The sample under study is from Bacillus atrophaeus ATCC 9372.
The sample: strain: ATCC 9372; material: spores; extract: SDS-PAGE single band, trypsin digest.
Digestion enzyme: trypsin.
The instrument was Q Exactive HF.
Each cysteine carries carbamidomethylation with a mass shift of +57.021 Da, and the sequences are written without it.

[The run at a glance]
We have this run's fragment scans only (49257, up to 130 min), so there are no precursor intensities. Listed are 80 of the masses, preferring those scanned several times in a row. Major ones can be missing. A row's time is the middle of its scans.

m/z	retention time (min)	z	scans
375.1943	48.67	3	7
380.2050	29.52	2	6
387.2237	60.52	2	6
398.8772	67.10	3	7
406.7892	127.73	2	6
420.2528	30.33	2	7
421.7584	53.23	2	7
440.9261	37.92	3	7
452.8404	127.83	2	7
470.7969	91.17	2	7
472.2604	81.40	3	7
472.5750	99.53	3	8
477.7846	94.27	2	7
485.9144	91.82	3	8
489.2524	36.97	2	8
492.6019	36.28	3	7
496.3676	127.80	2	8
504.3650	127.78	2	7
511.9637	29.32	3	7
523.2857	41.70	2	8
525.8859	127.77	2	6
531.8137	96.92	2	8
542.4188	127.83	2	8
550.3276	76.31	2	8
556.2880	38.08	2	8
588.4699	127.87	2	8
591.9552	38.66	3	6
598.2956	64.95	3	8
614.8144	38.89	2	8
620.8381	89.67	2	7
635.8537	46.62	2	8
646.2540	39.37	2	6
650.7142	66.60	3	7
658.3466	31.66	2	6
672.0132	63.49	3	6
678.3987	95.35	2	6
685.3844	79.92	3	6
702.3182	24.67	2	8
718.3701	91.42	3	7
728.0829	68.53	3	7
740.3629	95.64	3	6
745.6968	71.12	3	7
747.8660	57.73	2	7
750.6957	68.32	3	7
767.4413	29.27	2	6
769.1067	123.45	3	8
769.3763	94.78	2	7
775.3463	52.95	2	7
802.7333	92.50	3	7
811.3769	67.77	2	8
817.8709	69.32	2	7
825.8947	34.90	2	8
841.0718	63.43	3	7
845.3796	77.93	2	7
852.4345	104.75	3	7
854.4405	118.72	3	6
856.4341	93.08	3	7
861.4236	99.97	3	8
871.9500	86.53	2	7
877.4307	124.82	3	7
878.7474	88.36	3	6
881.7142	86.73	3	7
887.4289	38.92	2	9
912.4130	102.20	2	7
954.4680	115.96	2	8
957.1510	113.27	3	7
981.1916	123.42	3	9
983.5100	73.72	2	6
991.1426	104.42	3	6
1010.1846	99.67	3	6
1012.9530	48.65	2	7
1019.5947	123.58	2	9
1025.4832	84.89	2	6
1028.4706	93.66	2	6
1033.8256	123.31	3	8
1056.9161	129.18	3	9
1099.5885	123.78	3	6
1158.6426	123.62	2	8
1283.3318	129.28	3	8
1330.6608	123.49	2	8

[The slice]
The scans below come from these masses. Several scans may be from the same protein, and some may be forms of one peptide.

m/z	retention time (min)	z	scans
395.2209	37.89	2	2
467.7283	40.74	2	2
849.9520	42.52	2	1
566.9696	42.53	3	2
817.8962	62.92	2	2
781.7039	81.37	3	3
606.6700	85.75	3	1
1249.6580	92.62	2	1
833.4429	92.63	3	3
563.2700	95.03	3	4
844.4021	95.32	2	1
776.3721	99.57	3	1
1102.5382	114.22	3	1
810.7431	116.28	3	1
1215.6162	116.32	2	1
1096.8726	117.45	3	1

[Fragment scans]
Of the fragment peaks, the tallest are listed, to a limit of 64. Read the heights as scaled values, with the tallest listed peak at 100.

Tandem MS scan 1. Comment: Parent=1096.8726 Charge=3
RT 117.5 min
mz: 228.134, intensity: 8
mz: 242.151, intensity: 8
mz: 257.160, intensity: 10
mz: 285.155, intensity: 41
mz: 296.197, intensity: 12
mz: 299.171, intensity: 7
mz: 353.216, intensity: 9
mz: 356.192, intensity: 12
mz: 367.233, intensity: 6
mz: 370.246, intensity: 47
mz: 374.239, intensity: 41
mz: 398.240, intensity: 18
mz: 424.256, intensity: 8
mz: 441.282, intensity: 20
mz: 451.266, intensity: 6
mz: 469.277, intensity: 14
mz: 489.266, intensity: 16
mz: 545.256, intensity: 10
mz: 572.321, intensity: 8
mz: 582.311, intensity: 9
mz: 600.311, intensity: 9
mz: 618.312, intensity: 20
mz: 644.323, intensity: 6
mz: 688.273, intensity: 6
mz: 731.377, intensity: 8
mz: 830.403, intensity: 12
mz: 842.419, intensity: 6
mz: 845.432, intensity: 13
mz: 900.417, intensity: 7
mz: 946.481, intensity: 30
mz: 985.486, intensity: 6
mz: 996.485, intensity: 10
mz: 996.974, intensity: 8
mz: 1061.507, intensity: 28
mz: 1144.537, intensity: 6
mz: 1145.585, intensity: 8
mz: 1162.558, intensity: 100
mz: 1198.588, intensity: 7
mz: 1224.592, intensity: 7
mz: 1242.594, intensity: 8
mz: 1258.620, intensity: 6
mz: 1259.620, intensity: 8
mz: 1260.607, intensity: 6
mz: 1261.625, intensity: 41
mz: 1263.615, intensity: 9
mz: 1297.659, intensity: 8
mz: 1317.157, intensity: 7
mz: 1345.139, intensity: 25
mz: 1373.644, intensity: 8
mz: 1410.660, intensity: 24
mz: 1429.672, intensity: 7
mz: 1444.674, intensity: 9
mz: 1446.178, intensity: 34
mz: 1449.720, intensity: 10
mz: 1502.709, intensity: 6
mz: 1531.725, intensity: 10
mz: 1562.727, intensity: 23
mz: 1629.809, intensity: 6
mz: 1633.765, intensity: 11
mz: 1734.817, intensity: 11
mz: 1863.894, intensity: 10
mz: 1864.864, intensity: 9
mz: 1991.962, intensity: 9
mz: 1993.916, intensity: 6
Possible identities:
#1 AGVGIAMGNAQDIVKETADWVTDTNIEDGVAK	0.99
Peaks accounted for:
y11	1162.558
a5	370.246
y12	1261.625
y4	374.239
b4	285.155
y27(2+)	1446.178
y9	946.481
y10	1061.507
y25(2+)	1345.139
y26(2+)	1410.660
y14	1562.727
a6	441.282
y6	618.312
b5	398.240
y5	489.266
b6	469.277
y8	845.432
y16	1734.817
y15	1633.765
a4	257.160
y18(2+)	996.485
b7	600.311
b7-H2O	582.311
y18	1991.962
int(GIA)	242.151
b14	1297.659
b3	228.134
y23(2+)	1259.620
a7	572.321
y13-H2O	1429.672
b13	1198.588
b6-H2O	451.266
y28(2+)	1502.709
b10	842.419
y11-H2O	1144.537

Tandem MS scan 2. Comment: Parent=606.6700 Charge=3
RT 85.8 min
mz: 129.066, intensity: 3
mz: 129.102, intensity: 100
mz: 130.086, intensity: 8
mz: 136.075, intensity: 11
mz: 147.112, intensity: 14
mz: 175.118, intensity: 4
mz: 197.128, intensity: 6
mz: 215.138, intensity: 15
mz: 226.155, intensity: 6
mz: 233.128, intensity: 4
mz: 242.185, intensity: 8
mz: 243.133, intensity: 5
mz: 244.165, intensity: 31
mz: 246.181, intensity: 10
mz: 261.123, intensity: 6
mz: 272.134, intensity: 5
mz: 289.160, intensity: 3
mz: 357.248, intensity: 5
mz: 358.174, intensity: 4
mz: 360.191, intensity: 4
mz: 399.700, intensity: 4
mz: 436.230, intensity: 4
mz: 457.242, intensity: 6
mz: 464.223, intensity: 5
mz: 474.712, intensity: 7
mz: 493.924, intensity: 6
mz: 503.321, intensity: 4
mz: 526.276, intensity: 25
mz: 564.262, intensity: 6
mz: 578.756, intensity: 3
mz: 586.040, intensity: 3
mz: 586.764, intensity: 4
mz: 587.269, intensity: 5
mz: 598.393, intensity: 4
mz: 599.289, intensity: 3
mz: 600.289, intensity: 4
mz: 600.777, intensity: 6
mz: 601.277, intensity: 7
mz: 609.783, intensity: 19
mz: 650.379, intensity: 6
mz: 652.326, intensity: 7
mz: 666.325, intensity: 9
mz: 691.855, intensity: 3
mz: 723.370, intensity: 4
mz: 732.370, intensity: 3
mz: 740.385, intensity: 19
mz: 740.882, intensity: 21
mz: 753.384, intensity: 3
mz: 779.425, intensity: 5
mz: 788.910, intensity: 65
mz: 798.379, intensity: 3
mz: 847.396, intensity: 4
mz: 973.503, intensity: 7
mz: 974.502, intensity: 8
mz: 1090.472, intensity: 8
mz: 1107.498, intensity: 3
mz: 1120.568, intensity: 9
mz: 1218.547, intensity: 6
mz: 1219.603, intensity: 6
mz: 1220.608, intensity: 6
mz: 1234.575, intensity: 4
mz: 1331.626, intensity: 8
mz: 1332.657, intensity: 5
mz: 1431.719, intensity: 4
Possible identities:
#1 IKPPYVFGHEFSGIVK	0.99
Peaks accounted for:
y1-H2O	129.102
y14(2+)	788.910
y14(3+)	526.276
y13(2+) isotope	740.882
y13(2+)	740.385
y1	147.112
Y immonium	136.075
y2	246.181
y10	1120.568
y1-NH3	130.086
y9 isotope	974.502
b2	242.185
y9	973.503
y6	650.379
int(PPYV)	457.242
y13(3+)	493.924
y7	779.425
int(PPY)	358.174
y5	503.321
int(PYV)	360.191
y12(2+)	691.855

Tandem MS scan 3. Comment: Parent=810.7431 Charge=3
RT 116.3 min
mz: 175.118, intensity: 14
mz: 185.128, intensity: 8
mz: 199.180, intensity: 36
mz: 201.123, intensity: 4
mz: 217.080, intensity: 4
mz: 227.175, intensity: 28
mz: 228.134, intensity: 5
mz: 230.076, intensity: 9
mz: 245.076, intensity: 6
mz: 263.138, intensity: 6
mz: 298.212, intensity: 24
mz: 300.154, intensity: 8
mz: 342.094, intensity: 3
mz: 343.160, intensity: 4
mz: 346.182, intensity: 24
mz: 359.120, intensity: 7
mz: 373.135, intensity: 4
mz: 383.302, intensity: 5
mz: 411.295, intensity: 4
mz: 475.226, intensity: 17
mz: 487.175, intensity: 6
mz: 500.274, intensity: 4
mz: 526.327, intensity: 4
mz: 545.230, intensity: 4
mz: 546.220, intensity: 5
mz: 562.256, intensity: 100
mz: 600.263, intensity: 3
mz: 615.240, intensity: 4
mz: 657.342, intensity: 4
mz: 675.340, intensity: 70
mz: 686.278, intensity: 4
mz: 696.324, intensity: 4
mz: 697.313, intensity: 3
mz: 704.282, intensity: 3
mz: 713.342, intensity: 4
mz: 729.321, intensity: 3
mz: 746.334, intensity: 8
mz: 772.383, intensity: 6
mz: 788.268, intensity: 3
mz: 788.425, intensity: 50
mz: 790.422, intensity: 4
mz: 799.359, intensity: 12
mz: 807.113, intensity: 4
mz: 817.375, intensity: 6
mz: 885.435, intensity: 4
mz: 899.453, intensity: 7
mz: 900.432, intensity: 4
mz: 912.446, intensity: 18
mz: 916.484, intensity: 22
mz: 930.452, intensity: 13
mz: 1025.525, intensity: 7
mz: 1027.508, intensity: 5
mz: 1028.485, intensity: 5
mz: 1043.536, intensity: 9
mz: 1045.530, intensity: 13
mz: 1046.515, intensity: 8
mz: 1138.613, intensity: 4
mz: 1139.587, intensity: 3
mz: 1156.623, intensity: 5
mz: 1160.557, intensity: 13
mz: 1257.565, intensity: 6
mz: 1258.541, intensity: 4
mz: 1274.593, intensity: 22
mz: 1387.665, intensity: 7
Possible identities:
#1 LIAIDMDGTLLNDEQLISEGNR	0.99
Peaks accounted for:
y5	562.256
y6	675.340
y7	788.425
a2	199.180
b2	227.175
b3	298.212
y3	346.182
y11	1274.593
y8	916.484
b9-H2O	912.446
y4	475.226
y1	175.118
y9	1045.530
b9	930.452
y10	1160.557
b10	1043.536
int(ND)	230.076
int(IA)	185.128
int(AID)	300.154
b10-H2O	1025.525
int(NDE)	359.120
y12	1387.665
y8-NH3	899.453
y11-NH3	1257.565
int(DE)	245.076
b7	772.383
int(NDEQ)	487.175
a4	383.302
int(LN)	228.134
b11	1156.623
y9-NH3	1028.485
y9-H2O	1027.508
y5-NH3	545.230
int(LND)	343.160
int(DEQ)	373.135
b11-H2O	1138.613
b4	411.295
b5	526.327
int(SE)	217.080
int(IS)	201.123

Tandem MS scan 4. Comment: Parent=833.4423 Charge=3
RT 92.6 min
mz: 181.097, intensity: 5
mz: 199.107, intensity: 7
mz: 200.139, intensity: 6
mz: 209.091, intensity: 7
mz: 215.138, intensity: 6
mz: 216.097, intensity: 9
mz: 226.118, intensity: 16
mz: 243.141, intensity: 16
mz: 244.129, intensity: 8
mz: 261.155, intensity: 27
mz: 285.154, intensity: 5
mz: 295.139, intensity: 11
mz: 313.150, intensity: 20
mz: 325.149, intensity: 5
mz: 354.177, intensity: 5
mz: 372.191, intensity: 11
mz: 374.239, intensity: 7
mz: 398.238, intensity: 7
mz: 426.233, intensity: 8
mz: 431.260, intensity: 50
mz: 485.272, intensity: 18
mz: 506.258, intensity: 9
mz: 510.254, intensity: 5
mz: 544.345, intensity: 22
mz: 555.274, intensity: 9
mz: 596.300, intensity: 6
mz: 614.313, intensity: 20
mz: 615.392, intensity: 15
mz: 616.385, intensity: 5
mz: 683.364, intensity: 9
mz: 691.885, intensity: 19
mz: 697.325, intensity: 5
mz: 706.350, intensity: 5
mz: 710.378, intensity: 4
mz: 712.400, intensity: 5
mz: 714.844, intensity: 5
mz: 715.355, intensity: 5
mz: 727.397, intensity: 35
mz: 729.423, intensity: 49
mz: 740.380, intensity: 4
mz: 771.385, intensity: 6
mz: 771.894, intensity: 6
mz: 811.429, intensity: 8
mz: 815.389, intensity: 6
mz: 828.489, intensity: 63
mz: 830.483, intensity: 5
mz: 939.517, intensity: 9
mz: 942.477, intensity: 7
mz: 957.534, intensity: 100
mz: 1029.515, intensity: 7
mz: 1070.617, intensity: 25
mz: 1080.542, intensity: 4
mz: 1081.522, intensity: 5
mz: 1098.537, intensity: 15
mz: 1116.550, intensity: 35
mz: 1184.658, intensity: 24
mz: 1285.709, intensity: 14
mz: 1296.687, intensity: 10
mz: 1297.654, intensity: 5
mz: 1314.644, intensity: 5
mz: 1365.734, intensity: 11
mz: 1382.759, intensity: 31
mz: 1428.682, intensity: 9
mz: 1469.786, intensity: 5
Possible identities:
#1 NKELEITNSSPTNIEVNALGINK	0.99
Peaks accounted for:
y9	957.534
y8	828.489
y4	431.260
y7	729.423
b6	727.397
b10	1116.550
y13	1382.759
y2	261.155
y10	1070.617
y11	1184.658
y5	544.345
b5	614.313
int(PTN)	313.150
y13(2+)	691.885
b4	485.272
b2-NH3	226.118
b2	243.141
b10-H2O	1098.537
y12	1285.709
b3	372.191
int(PTN-H2O)	295.139
y13-NH3	1365.734
int(PTNIE)	555.274
int(TN)	216.097
y13-NH3(2+)	683.364
y9-H2O	939.517
b9-H2O(2+)	506.258
b13	1428.682
int(PTNI)	426.233
y2-NH3	244.129
b7-NH3	811.429
y3	374.239
b8	942.477
int(PT)	199.107
int(VNAL)	398.238
b9	1029.515
b5-H2O	596.300
b14(2+) isotope	771.894
b14(2+)	771.385
int(IT)	215.138
int(VNA)	285.154
b13(2+)	714.844
b12	1314.644
b3-H2O	354.177
y14	1469.786
int(PT-H2O)	181.097
y7-NH3	712.400
b6-NH3	710.378

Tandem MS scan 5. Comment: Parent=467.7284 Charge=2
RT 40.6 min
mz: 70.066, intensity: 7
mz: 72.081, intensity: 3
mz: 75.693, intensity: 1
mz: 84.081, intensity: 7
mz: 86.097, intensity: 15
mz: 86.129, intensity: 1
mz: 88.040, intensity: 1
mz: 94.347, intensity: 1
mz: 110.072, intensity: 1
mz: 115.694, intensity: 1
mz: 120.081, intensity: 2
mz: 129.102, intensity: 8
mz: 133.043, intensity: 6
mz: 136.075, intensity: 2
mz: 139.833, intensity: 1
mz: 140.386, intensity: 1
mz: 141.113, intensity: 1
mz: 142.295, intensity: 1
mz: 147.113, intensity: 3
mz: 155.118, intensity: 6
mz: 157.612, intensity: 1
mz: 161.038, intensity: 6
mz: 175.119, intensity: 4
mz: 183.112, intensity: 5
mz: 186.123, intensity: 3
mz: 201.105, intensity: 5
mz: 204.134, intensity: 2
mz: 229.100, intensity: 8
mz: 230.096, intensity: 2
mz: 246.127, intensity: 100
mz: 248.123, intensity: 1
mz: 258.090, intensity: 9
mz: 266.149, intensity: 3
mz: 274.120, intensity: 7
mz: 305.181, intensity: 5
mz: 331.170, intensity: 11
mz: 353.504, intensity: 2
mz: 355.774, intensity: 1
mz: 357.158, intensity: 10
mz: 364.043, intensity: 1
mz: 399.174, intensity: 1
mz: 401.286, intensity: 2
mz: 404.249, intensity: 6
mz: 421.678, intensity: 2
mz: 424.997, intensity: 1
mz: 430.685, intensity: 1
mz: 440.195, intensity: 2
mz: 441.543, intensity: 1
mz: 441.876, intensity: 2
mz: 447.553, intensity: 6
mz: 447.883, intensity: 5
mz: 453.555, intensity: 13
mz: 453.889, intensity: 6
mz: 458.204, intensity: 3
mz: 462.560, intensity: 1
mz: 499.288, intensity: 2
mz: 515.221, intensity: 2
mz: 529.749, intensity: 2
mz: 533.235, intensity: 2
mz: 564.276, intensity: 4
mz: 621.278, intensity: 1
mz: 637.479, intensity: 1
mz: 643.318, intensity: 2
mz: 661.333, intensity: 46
Possible identities:
#1 CIPCVTGK	0.99
Peaks accounted for:
a2	246.127
y6	661.333
L/I immonium	86.097
y6(2+)	331.170
int(PCV)	357.158
int(PC)	258.090
y1-H2O	129.102
b2	274.120
K-NH3 immonium	84.081
P immonium	70.066
a1	133.043
y4	404.249
y3	305.181
y5	564.276
int(PCVT)	458.204
V immonium	72.081
y2-H2O	186.123
y1	147.113
int(PC-CO)	230.096
y2	204.134
y6-H2O	643.318

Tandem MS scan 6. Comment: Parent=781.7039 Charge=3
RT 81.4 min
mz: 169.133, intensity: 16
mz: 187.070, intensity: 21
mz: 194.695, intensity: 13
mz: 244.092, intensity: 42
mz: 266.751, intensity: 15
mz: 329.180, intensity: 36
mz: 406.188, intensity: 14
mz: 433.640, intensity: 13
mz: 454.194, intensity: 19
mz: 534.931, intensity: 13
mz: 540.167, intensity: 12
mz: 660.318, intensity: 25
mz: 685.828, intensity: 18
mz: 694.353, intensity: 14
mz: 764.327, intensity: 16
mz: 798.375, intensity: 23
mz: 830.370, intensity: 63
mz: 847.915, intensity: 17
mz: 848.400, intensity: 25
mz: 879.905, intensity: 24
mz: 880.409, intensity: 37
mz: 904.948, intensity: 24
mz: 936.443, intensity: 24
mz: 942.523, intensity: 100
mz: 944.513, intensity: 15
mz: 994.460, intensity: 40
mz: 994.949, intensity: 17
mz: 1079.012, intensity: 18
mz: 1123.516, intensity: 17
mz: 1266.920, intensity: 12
Possible identities:
#1 GEGIDLVCEM(ox)SGHPSAIEQGLK	0.90
Peaks accounted for:
y9	942.523
y15(2+)	830.370
b3	244.092
y16(2+) isotope	880.409
y16(2+)	879.905
y17(2+)	936.443
y15-CH4SO(2+)	798.375
b2	187.070
b5-H2O	454.194
y13(2+)	685.828
y20(2+)	1079.012

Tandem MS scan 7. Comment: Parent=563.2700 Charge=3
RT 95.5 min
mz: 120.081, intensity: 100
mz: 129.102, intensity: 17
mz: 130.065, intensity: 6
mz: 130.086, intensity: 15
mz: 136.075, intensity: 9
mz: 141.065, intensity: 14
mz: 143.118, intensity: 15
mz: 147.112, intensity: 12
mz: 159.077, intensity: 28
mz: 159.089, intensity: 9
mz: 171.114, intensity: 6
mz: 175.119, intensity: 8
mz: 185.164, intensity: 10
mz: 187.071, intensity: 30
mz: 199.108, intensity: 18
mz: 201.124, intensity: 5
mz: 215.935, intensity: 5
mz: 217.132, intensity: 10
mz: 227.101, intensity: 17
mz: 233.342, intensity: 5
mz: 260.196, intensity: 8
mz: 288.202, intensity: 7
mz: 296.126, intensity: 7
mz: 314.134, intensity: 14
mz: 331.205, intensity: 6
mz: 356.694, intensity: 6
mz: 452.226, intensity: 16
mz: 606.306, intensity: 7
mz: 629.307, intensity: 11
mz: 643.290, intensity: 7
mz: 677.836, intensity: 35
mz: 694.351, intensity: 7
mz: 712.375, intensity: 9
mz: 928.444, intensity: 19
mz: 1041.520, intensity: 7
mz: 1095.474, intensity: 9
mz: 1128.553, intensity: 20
Possible identities:
#1 GEFPESITDHEWLK	0.99
Peaks accounted for:
F immonium	120.081
y11(2+)	677.836
b2	187.071
a2	159.077
y9	1128.553
y7	928.444
int(PE-CO)	199.108
y1-H2O	129.102
int(PE)	227.101
y11(3+)	452.226
y1-NH3	130.086
int(PES)	314.134
y1	147.112
y10(2+)	629.307
b10-H2O	1095.474
y5	712.375
W immonium	159.089
y2	260.196
int(PESITD)	643.290
y8	1041.520
y5(2+)	356.694
int(SI)	201.124

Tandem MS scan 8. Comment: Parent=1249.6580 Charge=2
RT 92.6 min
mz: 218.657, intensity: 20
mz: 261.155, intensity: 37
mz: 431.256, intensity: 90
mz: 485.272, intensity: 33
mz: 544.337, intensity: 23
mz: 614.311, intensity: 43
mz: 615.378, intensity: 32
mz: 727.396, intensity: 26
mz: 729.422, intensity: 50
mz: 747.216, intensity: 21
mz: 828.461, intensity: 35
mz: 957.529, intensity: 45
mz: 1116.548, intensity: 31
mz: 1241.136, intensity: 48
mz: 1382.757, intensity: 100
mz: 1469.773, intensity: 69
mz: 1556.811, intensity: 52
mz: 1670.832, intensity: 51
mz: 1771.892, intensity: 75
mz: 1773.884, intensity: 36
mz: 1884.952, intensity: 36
Same neutral mass as scan 4, in a different charge state and at about the same time. The peaks in common include scan 4's b10, y2, y4, y5, y7, y9, y13 and y14.
Possible identities:
#1 NKELEITNSSPTNIEVNALGINK	0.99
Peaks accounted for:
y13	1382.757
y4	431.256
y17	1771.892
y14	1469.773
y15	1556.811
b15	1670.832
y7	729.422
precursor-NH3(2+)	1241.136
y9	957.529
b5	614.311
y2	261.155
b7	828.461
b4	485.272
y6	615.378
b10	1116.548
b6	727.396
y5	544.337

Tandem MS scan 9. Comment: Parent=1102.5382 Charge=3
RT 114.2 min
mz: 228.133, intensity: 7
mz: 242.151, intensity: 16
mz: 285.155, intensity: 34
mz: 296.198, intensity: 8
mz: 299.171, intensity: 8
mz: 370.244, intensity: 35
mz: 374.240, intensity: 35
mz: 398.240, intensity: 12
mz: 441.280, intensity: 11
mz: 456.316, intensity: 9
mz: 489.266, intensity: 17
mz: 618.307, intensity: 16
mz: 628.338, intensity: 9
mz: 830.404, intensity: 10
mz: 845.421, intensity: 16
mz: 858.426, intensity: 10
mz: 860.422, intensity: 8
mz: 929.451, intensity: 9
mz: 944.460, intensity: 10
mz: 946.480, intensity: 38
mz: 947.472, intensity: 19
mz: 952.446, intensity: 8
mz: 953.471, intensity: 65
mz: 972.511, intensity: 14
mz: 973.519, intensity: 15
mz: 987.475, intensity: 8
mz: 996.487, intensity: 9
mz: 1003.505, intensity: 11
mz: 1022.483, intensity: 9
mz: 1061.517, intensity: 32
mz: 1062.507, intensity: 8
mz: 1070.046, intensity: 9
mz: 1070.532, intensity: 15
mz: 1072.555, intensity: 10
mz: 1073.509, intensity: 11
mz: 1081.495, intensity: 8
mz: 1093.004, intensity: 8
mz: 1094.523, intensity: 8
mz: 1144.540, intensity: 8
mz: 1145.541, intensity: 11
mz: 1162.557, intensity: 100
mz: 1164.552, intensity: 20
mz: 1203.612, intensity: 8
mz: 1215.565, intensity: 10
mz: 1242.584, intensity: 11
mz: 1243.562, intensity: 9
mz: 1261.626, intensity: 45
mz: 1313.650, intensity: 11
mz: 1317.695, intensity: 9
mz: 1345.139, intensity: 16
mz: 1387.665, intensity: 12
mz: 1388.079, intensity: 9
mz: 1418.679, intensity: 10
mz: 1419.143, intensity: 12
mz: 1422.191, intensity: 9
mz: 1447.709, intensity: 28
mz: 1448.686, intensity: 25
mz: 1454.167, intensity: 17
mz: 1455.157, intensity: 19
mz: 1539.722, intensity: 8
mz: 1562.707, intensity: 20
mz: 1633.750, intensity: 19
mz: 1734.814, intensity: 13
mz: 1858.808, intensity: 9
Possible identities:
#1 AGVGIAM(ox)GNAQDIVKETADWVTDTNIEDGVAK selected as M+1	0.99
Peaks accounted for:
y11	1162.557
y12	1261.626
y9	946.480
y4	374.240
a5	370.244
b4	285.155
y10	1061.517
y13	1447.709
y14	1562.707
y15	1633.750
y5	489.266
y27(2+)	1454.167
y6	618.307
y8	845.421
int(GIA)	242.151
y25(2+)	1345.139
y16	1734.814
b5	398.240
b14	1313.650
y11-NH3	1145.541
y26(2+)	1418.679
b10	858.426
y22-NH3(2+)	1215.565
y27-CH4SO(2+)	1422.191
y18(2+)	996.487
b19(2+)	929.451
b20(2+)	1022.483
y11-H2O	1144.540
y18-H2O(2+)	987.475
b3	228.133

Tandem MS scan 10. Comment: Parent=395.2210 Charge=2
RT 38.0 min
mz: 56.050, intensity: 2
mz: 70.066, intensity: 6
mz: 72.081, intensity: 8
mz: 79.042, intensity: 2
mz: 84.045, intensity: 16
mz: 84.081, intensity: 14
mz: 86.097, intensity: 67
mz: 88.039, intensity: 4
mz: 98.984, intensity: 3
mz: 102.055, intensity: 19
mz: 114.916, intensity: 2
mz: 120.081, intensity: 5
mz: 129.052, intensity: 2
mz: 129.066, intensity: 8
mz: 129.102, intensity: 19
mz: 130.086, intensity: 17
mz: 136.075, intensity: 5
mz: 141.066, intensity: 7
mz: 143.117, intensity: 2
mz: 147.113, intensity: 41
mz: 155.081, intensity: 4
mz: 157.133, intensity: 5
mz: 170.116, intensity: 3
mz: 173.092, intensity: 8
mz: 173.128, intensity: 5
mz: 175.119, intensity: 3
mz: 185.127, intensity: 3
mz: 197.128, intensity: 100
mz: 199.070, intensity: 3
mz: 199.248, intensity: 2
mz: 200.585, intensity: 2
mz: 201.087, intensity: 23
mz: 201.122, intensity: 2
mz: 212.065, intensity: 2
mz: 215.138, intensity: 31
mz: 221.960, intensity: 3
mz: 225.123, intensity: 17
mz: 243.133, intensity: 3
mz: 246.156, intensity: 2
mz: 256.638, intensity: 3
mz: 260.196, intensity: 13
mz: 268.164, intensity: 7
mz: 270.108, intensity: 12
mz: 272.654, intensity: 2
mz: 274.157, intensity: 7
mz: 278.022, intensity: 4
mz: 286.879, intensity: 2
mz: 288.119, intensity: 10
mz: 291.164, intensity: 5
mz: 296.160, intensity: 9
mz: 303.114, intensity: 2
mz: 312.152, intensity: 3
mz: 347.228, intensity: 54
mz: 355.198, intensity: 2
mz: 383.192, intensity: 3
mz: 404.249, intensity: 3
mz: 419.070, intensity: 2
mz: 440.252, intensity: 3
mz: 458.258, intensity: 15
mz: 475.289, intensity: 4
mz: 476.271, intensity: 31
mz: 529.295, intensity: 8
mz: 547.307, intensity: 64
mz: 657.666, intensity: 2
Possible identities:
#1 ELAESLK	0.99
Peaks accounted for:
L/I immonium	86.097
y5	547.307
y3	347.228
y1	147.113
a2	215.138
y4	476.271
int(AE)	201.087
y1-H2O	129.102
a1	102.055
b2-H2O	225.123
y1-NH3	130.086
E-H2O immonium	84.045
y4-H2O	458.258
K-NH3 immonium	84.081
y2	260.196
int(AES-H2O)	270.108
int(AES)	288.119
b3-H2O	296.160
int(AE-CO)	173.092
y5-H2O	529.295
y5(2+)	274.157
int(SL-CO)	173.128
int(LA-CO)	157.133
int(LA)	185.127
b2	243.133
int(SL)	201.122

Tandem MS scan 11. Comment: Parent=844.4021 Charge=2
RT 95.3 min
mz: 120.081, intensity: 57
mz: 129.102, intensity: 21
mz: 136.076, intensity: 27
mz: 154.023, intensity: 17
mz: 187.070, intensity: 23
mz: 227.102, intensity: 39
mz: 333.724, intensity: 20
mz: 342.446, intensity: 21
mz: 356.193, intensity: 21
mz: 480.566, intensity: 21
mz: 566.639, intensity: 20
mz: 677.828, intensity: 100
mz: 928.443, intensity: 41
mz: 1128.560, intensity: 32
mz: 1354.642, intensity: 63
The same neutral mass as scan 7, at another charge and at about the same time. Recurring here: that scan's b2, y7, y9 and y11(2+).
Possible identities:
#1 GEFPESITDHEWLK	0.90
Peaks accounted for:
y11(2+)	677.828
y11	1354.642
F immonium	120.081
y7	928.443
int(PE)	227.102
y9	1128.560
b2	187.070
y1-H2O	129.102

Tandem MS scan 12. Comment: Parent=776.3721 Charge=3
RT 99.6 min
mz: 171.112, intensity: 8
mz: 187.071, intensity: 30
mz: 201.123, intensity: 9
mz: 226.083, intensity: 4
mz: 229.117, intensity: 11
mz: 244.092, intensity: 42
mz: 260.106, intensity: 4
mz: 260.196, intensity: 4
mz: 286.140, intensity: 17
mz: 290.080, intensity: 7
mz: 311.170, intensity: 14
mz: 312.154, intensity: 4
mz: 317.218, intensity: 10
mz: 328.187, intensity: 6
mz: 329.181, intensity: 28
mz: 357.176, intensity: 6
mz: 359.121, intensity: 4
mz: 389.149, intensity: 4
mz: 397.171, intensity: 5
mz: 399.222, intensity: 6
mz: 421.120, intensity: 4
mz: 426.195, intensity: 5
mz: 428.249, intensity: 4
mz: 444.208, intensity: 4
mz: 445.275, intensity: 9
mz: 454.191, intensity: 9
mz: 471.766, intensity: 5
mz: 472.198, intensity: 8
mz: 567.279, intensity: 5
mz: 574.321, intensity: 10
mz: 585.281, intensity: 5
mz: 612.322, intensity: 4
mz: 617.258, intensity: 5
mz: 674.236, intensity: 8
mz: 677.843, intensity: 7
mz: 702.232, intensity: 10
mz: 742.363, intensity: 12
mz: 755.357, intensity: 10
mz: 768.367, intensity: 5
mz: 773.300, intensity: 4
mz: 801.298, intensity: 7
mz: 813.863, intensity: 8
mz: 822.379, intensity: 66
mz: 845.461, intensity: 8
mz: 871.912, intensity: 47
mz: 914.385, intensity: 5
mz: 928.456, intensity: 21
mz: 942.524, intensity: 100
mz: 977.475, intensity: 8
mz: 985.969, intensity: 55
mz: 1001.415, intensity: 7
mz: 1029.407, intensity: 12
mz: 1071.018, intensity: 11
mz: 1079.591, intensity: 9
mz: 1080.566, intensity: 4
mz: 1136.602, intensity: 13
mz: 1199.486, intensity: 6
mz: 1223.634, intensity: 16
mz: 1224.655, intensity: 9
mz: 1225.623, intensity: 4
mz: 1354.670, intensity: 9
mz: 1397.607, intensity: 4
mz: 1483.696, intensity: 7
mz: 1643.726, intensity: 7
Compared with scan 6, this peptide measures about 16.00 Da lighter. Recurring here: that scan's b2, b3 and y9. Moved by the same mass, divided by the ion's charge: scan 6's y13(2+) to 677.843, y15(2+) to 822.379, y16(2+) to 871.912, y17(2+) to 928.456, y20(2+) to 1071.018.
Possible identities:
#1 GEGIDLVCEMSGHPSAIEQGLK	0.99
Peaks accounted for:
y9	942.524
y15(2+)	822.379
y18(2+)	985.969
y16(2+)	871.912
b3	244.092
b2	187.071
a4	329.181
y17(2+)	928.456
int(GID)	286.140
y12	1223.634
y11	1136.602
y14(2+)	742.363
int(ID)	229.117
y20(2+)	1071.018
y5	574.321
y3	317.218
y4	445.275
b5-H2O	454.191
y10	1079.591
int(ID-CO)	201.123
y13	1354.670
b5	472.198
int(GI)	171.112
y15-NH3(2+)	813.863
y8	845.461
y13(2+)	677.843
int(CE)	290.080
int(DLV)	328.187
int(GIDL)	399.222
b4	357.176
b6	585.281
y9(2+)	471.766
b6-H2O	567.279
a5	444.208
int(VC)	260.106
y4-NH3	428.249
y2	260.196
y12(2+)	612.322
int(VCE)	389.149
b3-H2O	226.083
int(CEM)	421.120

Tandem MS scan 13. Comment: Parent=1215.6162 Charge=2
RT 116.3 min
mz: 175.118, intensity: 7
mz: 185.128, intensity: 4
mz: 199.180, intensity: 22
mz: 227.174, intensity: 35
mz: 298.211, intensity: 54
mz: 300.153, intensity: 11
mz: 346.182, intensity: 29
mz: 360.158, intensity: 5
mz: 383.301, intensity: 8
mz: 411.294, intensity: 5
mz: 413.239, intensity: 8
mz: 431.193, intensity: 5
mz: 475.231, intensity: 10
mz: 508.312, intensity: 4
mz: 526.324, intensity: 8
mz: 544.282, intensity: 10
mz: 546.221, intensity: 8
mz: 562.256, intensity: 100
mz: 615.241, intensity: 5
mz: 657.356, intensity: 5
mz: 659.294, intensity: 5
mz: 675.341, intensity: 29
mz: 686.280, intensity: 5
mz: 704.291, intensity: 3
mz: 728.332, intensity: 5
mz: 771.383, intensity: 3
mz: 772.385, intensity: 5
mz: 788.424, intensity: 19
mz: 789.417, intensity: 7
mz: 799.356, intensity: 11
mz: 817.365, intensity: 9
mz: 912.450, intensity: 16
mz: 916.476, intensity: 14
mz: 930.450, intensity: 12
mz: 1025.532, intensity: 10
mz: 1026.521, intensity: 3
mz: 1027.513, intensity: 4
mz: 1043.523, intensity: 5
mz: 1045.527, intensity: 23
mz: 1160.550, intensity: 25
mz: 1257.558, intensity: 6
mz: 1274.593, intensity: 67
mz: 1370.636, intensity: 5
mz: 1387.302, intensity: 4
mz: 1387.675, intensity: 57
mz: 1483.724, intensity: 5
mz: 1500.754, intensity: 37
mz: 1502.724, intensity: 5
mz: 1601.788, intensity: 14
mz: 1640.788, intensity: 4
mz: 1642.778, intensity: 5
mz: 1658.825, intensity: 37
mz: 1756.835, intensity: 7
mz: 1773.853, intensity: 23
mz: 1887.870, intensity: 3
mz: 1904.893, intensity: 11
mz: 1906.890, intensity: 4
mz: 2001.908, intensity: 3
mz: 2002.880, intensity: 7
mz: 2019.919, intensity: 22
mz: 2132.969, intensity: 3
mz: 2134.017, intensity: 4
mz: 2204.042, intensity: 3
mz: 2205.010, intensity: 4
The same neutral mass as scan 3, in a different charge state and at about the same time. Shared peaks include that scan's y5, y6, y7, y8, y9, y10, y11 and y12.
Possible identities:
#1 LIAIDMDGTLLNDEQLISEGNR	0.99
Peaks accounted for:
y5	562.256
y11	1274.593
y12	1387.675
b3	298.211
y15	1658.825
y13	1500.754
b2	227.174
y6	675.341
y3	346.182
y10	1160.550
y16	1773.853
y9	1045.527
y18	2019.919
a2	199.180
y7	788.424
b9-H2O	912.450
y8	916.476
b9	930.450
y17	1904.893
int(AID)	300.153
b10-H2O	1025.532
int(IAID)	413.239
b5	526.324
a4	383.301
y1	175.118
y16-NH3	1756.835
y18-NH3	2002.880
y11-NH3	1257.558
b7	772.385
b15	1642.778
y13-NH3	1483.724
int(AIDM)	431.193
b4	411.294
int(IDM)	360.158
b6	657.356
y12-NH3	1370.636
int(IA)	185.128
y9-H2O	1027.513
b5-H2O	508.312
y18-H2O	2001.908
y17-NH3	1887.870
y20	2204.042

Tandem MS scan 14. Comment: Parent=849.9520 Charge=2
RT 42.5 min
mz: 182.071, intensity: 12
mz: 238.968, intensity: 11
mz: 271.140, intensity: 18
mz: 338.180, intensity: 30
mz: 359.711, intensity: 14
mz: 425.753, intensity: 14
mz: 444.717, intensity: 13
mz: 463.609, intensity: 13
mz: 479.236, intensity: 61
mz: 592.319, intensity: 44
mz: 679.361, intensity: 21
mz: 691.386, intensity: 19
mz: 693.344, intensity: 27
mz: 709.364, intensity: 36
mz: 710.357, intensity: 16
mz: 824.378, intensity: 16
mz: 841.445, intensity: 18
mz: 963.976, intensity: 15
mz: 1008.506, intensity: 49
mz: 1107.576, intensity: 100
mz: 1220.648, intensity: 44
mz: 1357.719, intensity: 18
Possible identities:
#1 AAGAAHIVAIDKNEYR	0.99
Peaks accounted for:
y9	1107.576
b6	479.236
y8	1008.506
y10	1220.648
b7	592.319
y5	709.364
y2	338.180
y11(2+)	679.361
b8	691.386
y11	1357.719
b4	271.140
precursor-NH3(2+)	841.445
y6	824.378

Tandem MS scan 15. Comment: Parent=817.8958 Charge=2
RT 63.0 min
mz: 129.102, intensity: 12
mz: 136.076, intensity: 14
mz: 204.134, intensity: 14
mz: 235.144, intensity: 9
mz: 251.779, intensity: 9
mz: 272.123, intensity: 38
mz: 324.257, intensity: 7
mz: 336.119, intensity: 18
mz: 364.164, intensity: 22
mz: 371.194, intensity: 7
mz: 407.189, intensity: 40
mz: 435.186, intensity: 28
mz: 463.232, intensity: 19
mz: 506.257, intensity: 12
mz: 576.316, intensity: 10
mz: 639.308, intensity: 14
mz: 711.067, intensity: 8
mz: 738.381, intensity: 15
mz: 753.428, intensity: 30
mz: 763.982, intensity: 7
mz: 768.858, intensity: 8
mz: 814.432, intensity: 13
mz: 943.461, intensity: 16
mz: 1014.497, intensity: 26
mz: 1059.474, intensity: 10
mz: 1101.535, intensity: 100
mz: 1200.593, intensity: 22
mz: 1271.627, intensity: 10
Possible identities:
#1 VGDYVSAETHIVCGK	0.99
Peaks accounted for:
y10	1101.535
a4	407.189
b3	272.123
b4	435.186
y9	1014.497
y11	1200.593
y3	364.164
y4	463.232
int(GDY)	336.119
y8	943.461
y2	204.134
Y immonium	136.076
y7	814.432
a2	129.102
b10	1059.474
y5	576.316
b12	1271.627

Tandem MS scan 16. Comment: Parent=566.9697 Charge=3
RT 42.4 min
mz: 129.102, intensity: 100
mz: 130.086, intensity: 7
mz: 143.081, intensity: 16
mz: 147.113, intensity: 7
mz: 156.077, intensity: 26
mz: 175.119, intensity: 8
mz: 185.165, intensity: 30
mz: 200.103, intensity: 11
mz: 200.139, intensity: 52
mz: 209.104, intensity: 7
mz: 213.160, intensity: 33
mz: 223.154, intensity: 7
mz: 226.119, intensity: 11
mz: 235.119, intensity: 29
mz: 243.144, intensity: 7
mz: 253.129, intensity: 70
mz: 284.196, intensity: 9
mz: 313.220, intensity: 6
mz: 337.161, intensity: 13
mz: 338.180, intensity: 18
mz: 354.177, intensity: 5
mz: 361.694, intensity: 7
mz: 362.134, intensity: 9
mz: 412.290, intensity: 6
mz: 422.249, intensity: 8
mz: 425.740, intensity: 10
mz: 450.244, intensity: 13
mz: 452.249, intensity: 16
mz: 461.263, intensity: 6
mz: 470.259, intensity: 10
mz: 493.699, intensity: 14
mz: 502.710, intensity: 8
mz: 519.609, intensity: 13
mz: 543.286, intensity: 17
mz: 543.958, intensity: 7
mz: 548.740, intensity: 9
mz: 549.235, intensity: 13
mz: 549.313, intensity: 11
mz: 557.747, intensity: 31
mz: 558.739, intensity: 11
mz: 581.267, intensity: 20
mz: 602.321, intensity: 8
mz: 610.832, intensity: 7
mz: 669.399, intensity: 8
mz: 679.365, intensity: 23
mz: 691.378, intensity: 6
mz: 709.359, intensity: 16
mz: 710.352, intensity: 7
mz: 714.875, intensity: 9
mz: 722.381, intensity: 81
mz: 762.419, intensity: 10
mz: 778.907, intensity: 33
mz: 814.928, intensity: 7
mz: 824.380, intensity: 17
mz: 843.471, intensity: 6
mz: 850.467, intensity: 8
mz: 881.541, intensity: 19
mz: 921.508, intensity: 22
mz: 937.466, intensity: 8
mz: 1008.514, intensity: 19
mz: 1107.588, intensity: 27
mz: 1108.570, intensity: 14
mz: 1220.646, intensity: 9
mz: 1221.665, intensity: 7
Same neutral mass as scan 14, in a different charge state and at about the same time. The peaks in common include that scan's b8, y2, y5, y6, y8, y9, y10 and y11(2+).
Possible identities:
#1 AAGAAHIVAIDKNEYR	0.99
Peaks accounted for:
b4-H2O	253.129
y14(2+)	778.907
y9	1107.588
y11(2+)	679.365
y4	581.267
y8	1008.514
y2	338.180
y15(3+)	543.286
y6	824.380
b2	143.081
y5	709.359
int(GAAH)	337.161
y14(3+)	519.609
b3	200.103
b9	762.419
int(IVA)	284.196
y10	1220.646
y12(2+)	714.875
y7	937.466
y1	175.119
y10-NH3(2+)	602.321
y10(2+)	610.832
b8	691.378

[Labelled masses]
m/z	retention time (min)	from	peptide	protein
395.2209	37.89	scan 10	ELAESLK	Phosphoglycolate phosphatase (A0ABM5M4H1)
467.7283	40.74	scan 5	CIPCVTGK	tdh
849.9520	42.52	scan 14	AAGAAHIVAIDKNEYR	tdh
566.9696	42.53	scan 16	AAGAAHIVAIDKNEYR	tdh
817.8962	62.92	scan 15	VGDYVSAETHIVCGK	tdh
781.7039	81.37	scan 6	GEGIDLVCEM(ox)SGHPSAIEQGLK	tdh
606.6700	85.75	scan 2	IKPPYVFGHEFSGIVK	tdh
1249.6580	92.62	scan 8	NKELEITNSSPTNIEVNALGINK	Phosphoglycolate phosphatase (A0ABM5M4H1)
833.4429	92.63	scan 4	NKELEITNSSPTNIEVNALGINK	Phosphoglycolate phosphatase (A0ABM5M4H1)
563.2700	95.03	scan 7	GEFPESITDHEWLK	Phosphoglycolate phosphatase (A0ABM5M4H1)
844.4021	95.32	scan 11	GEFPESITDHEWLK	Phosphoglycolate phosphatase (A0ABM5M4H1)
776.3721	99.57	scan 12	GEGIDLVCEMSGHPSAIEQGLK	tdh
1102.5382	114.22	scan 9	AGVGIAM(ox)GNAQDIVKETADWVTDTNIEDGVAK selected as M+1	Phosphoglycolate phosphatase (A0ABM5M4H1)
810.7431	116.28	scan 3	LIAIDMDGTLLNDEQLISEGNR	Phosphoglycolate phosphatase (A0ABM5M4H1)
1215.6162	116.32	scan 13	LIAIDMDGTLLNDEQLISEGNR	Phosphoglycolate phosphatase (A0ABM5M4H1)
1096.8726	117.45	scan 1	AGVGIAMGNAQDIVKETADWVTDTNIEDGVAK	Phosphoglycolate phosphatase (A0ABM5M4H1)

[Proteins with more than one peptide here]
- Scans 1, 3, 4, 7, 8, 9, 10, 11 and 13: 5 peptides of Phosphoglycolate phosphatase (BATR1942_20735, A0ABM5M4H1). These scans cover residues 12-33, 59-65, 121-134, 155-177 and 211-242 of its 249 residues.
- Scans 2, 5, 6, 12, 14, 15 and 16: 5 peptides of L-threonine 3-dehydrogenase (tdh, A0ABM5LWF4). These scans cover residues 60-75, 86-108, 190-205 and 235-256 of its 347 residues.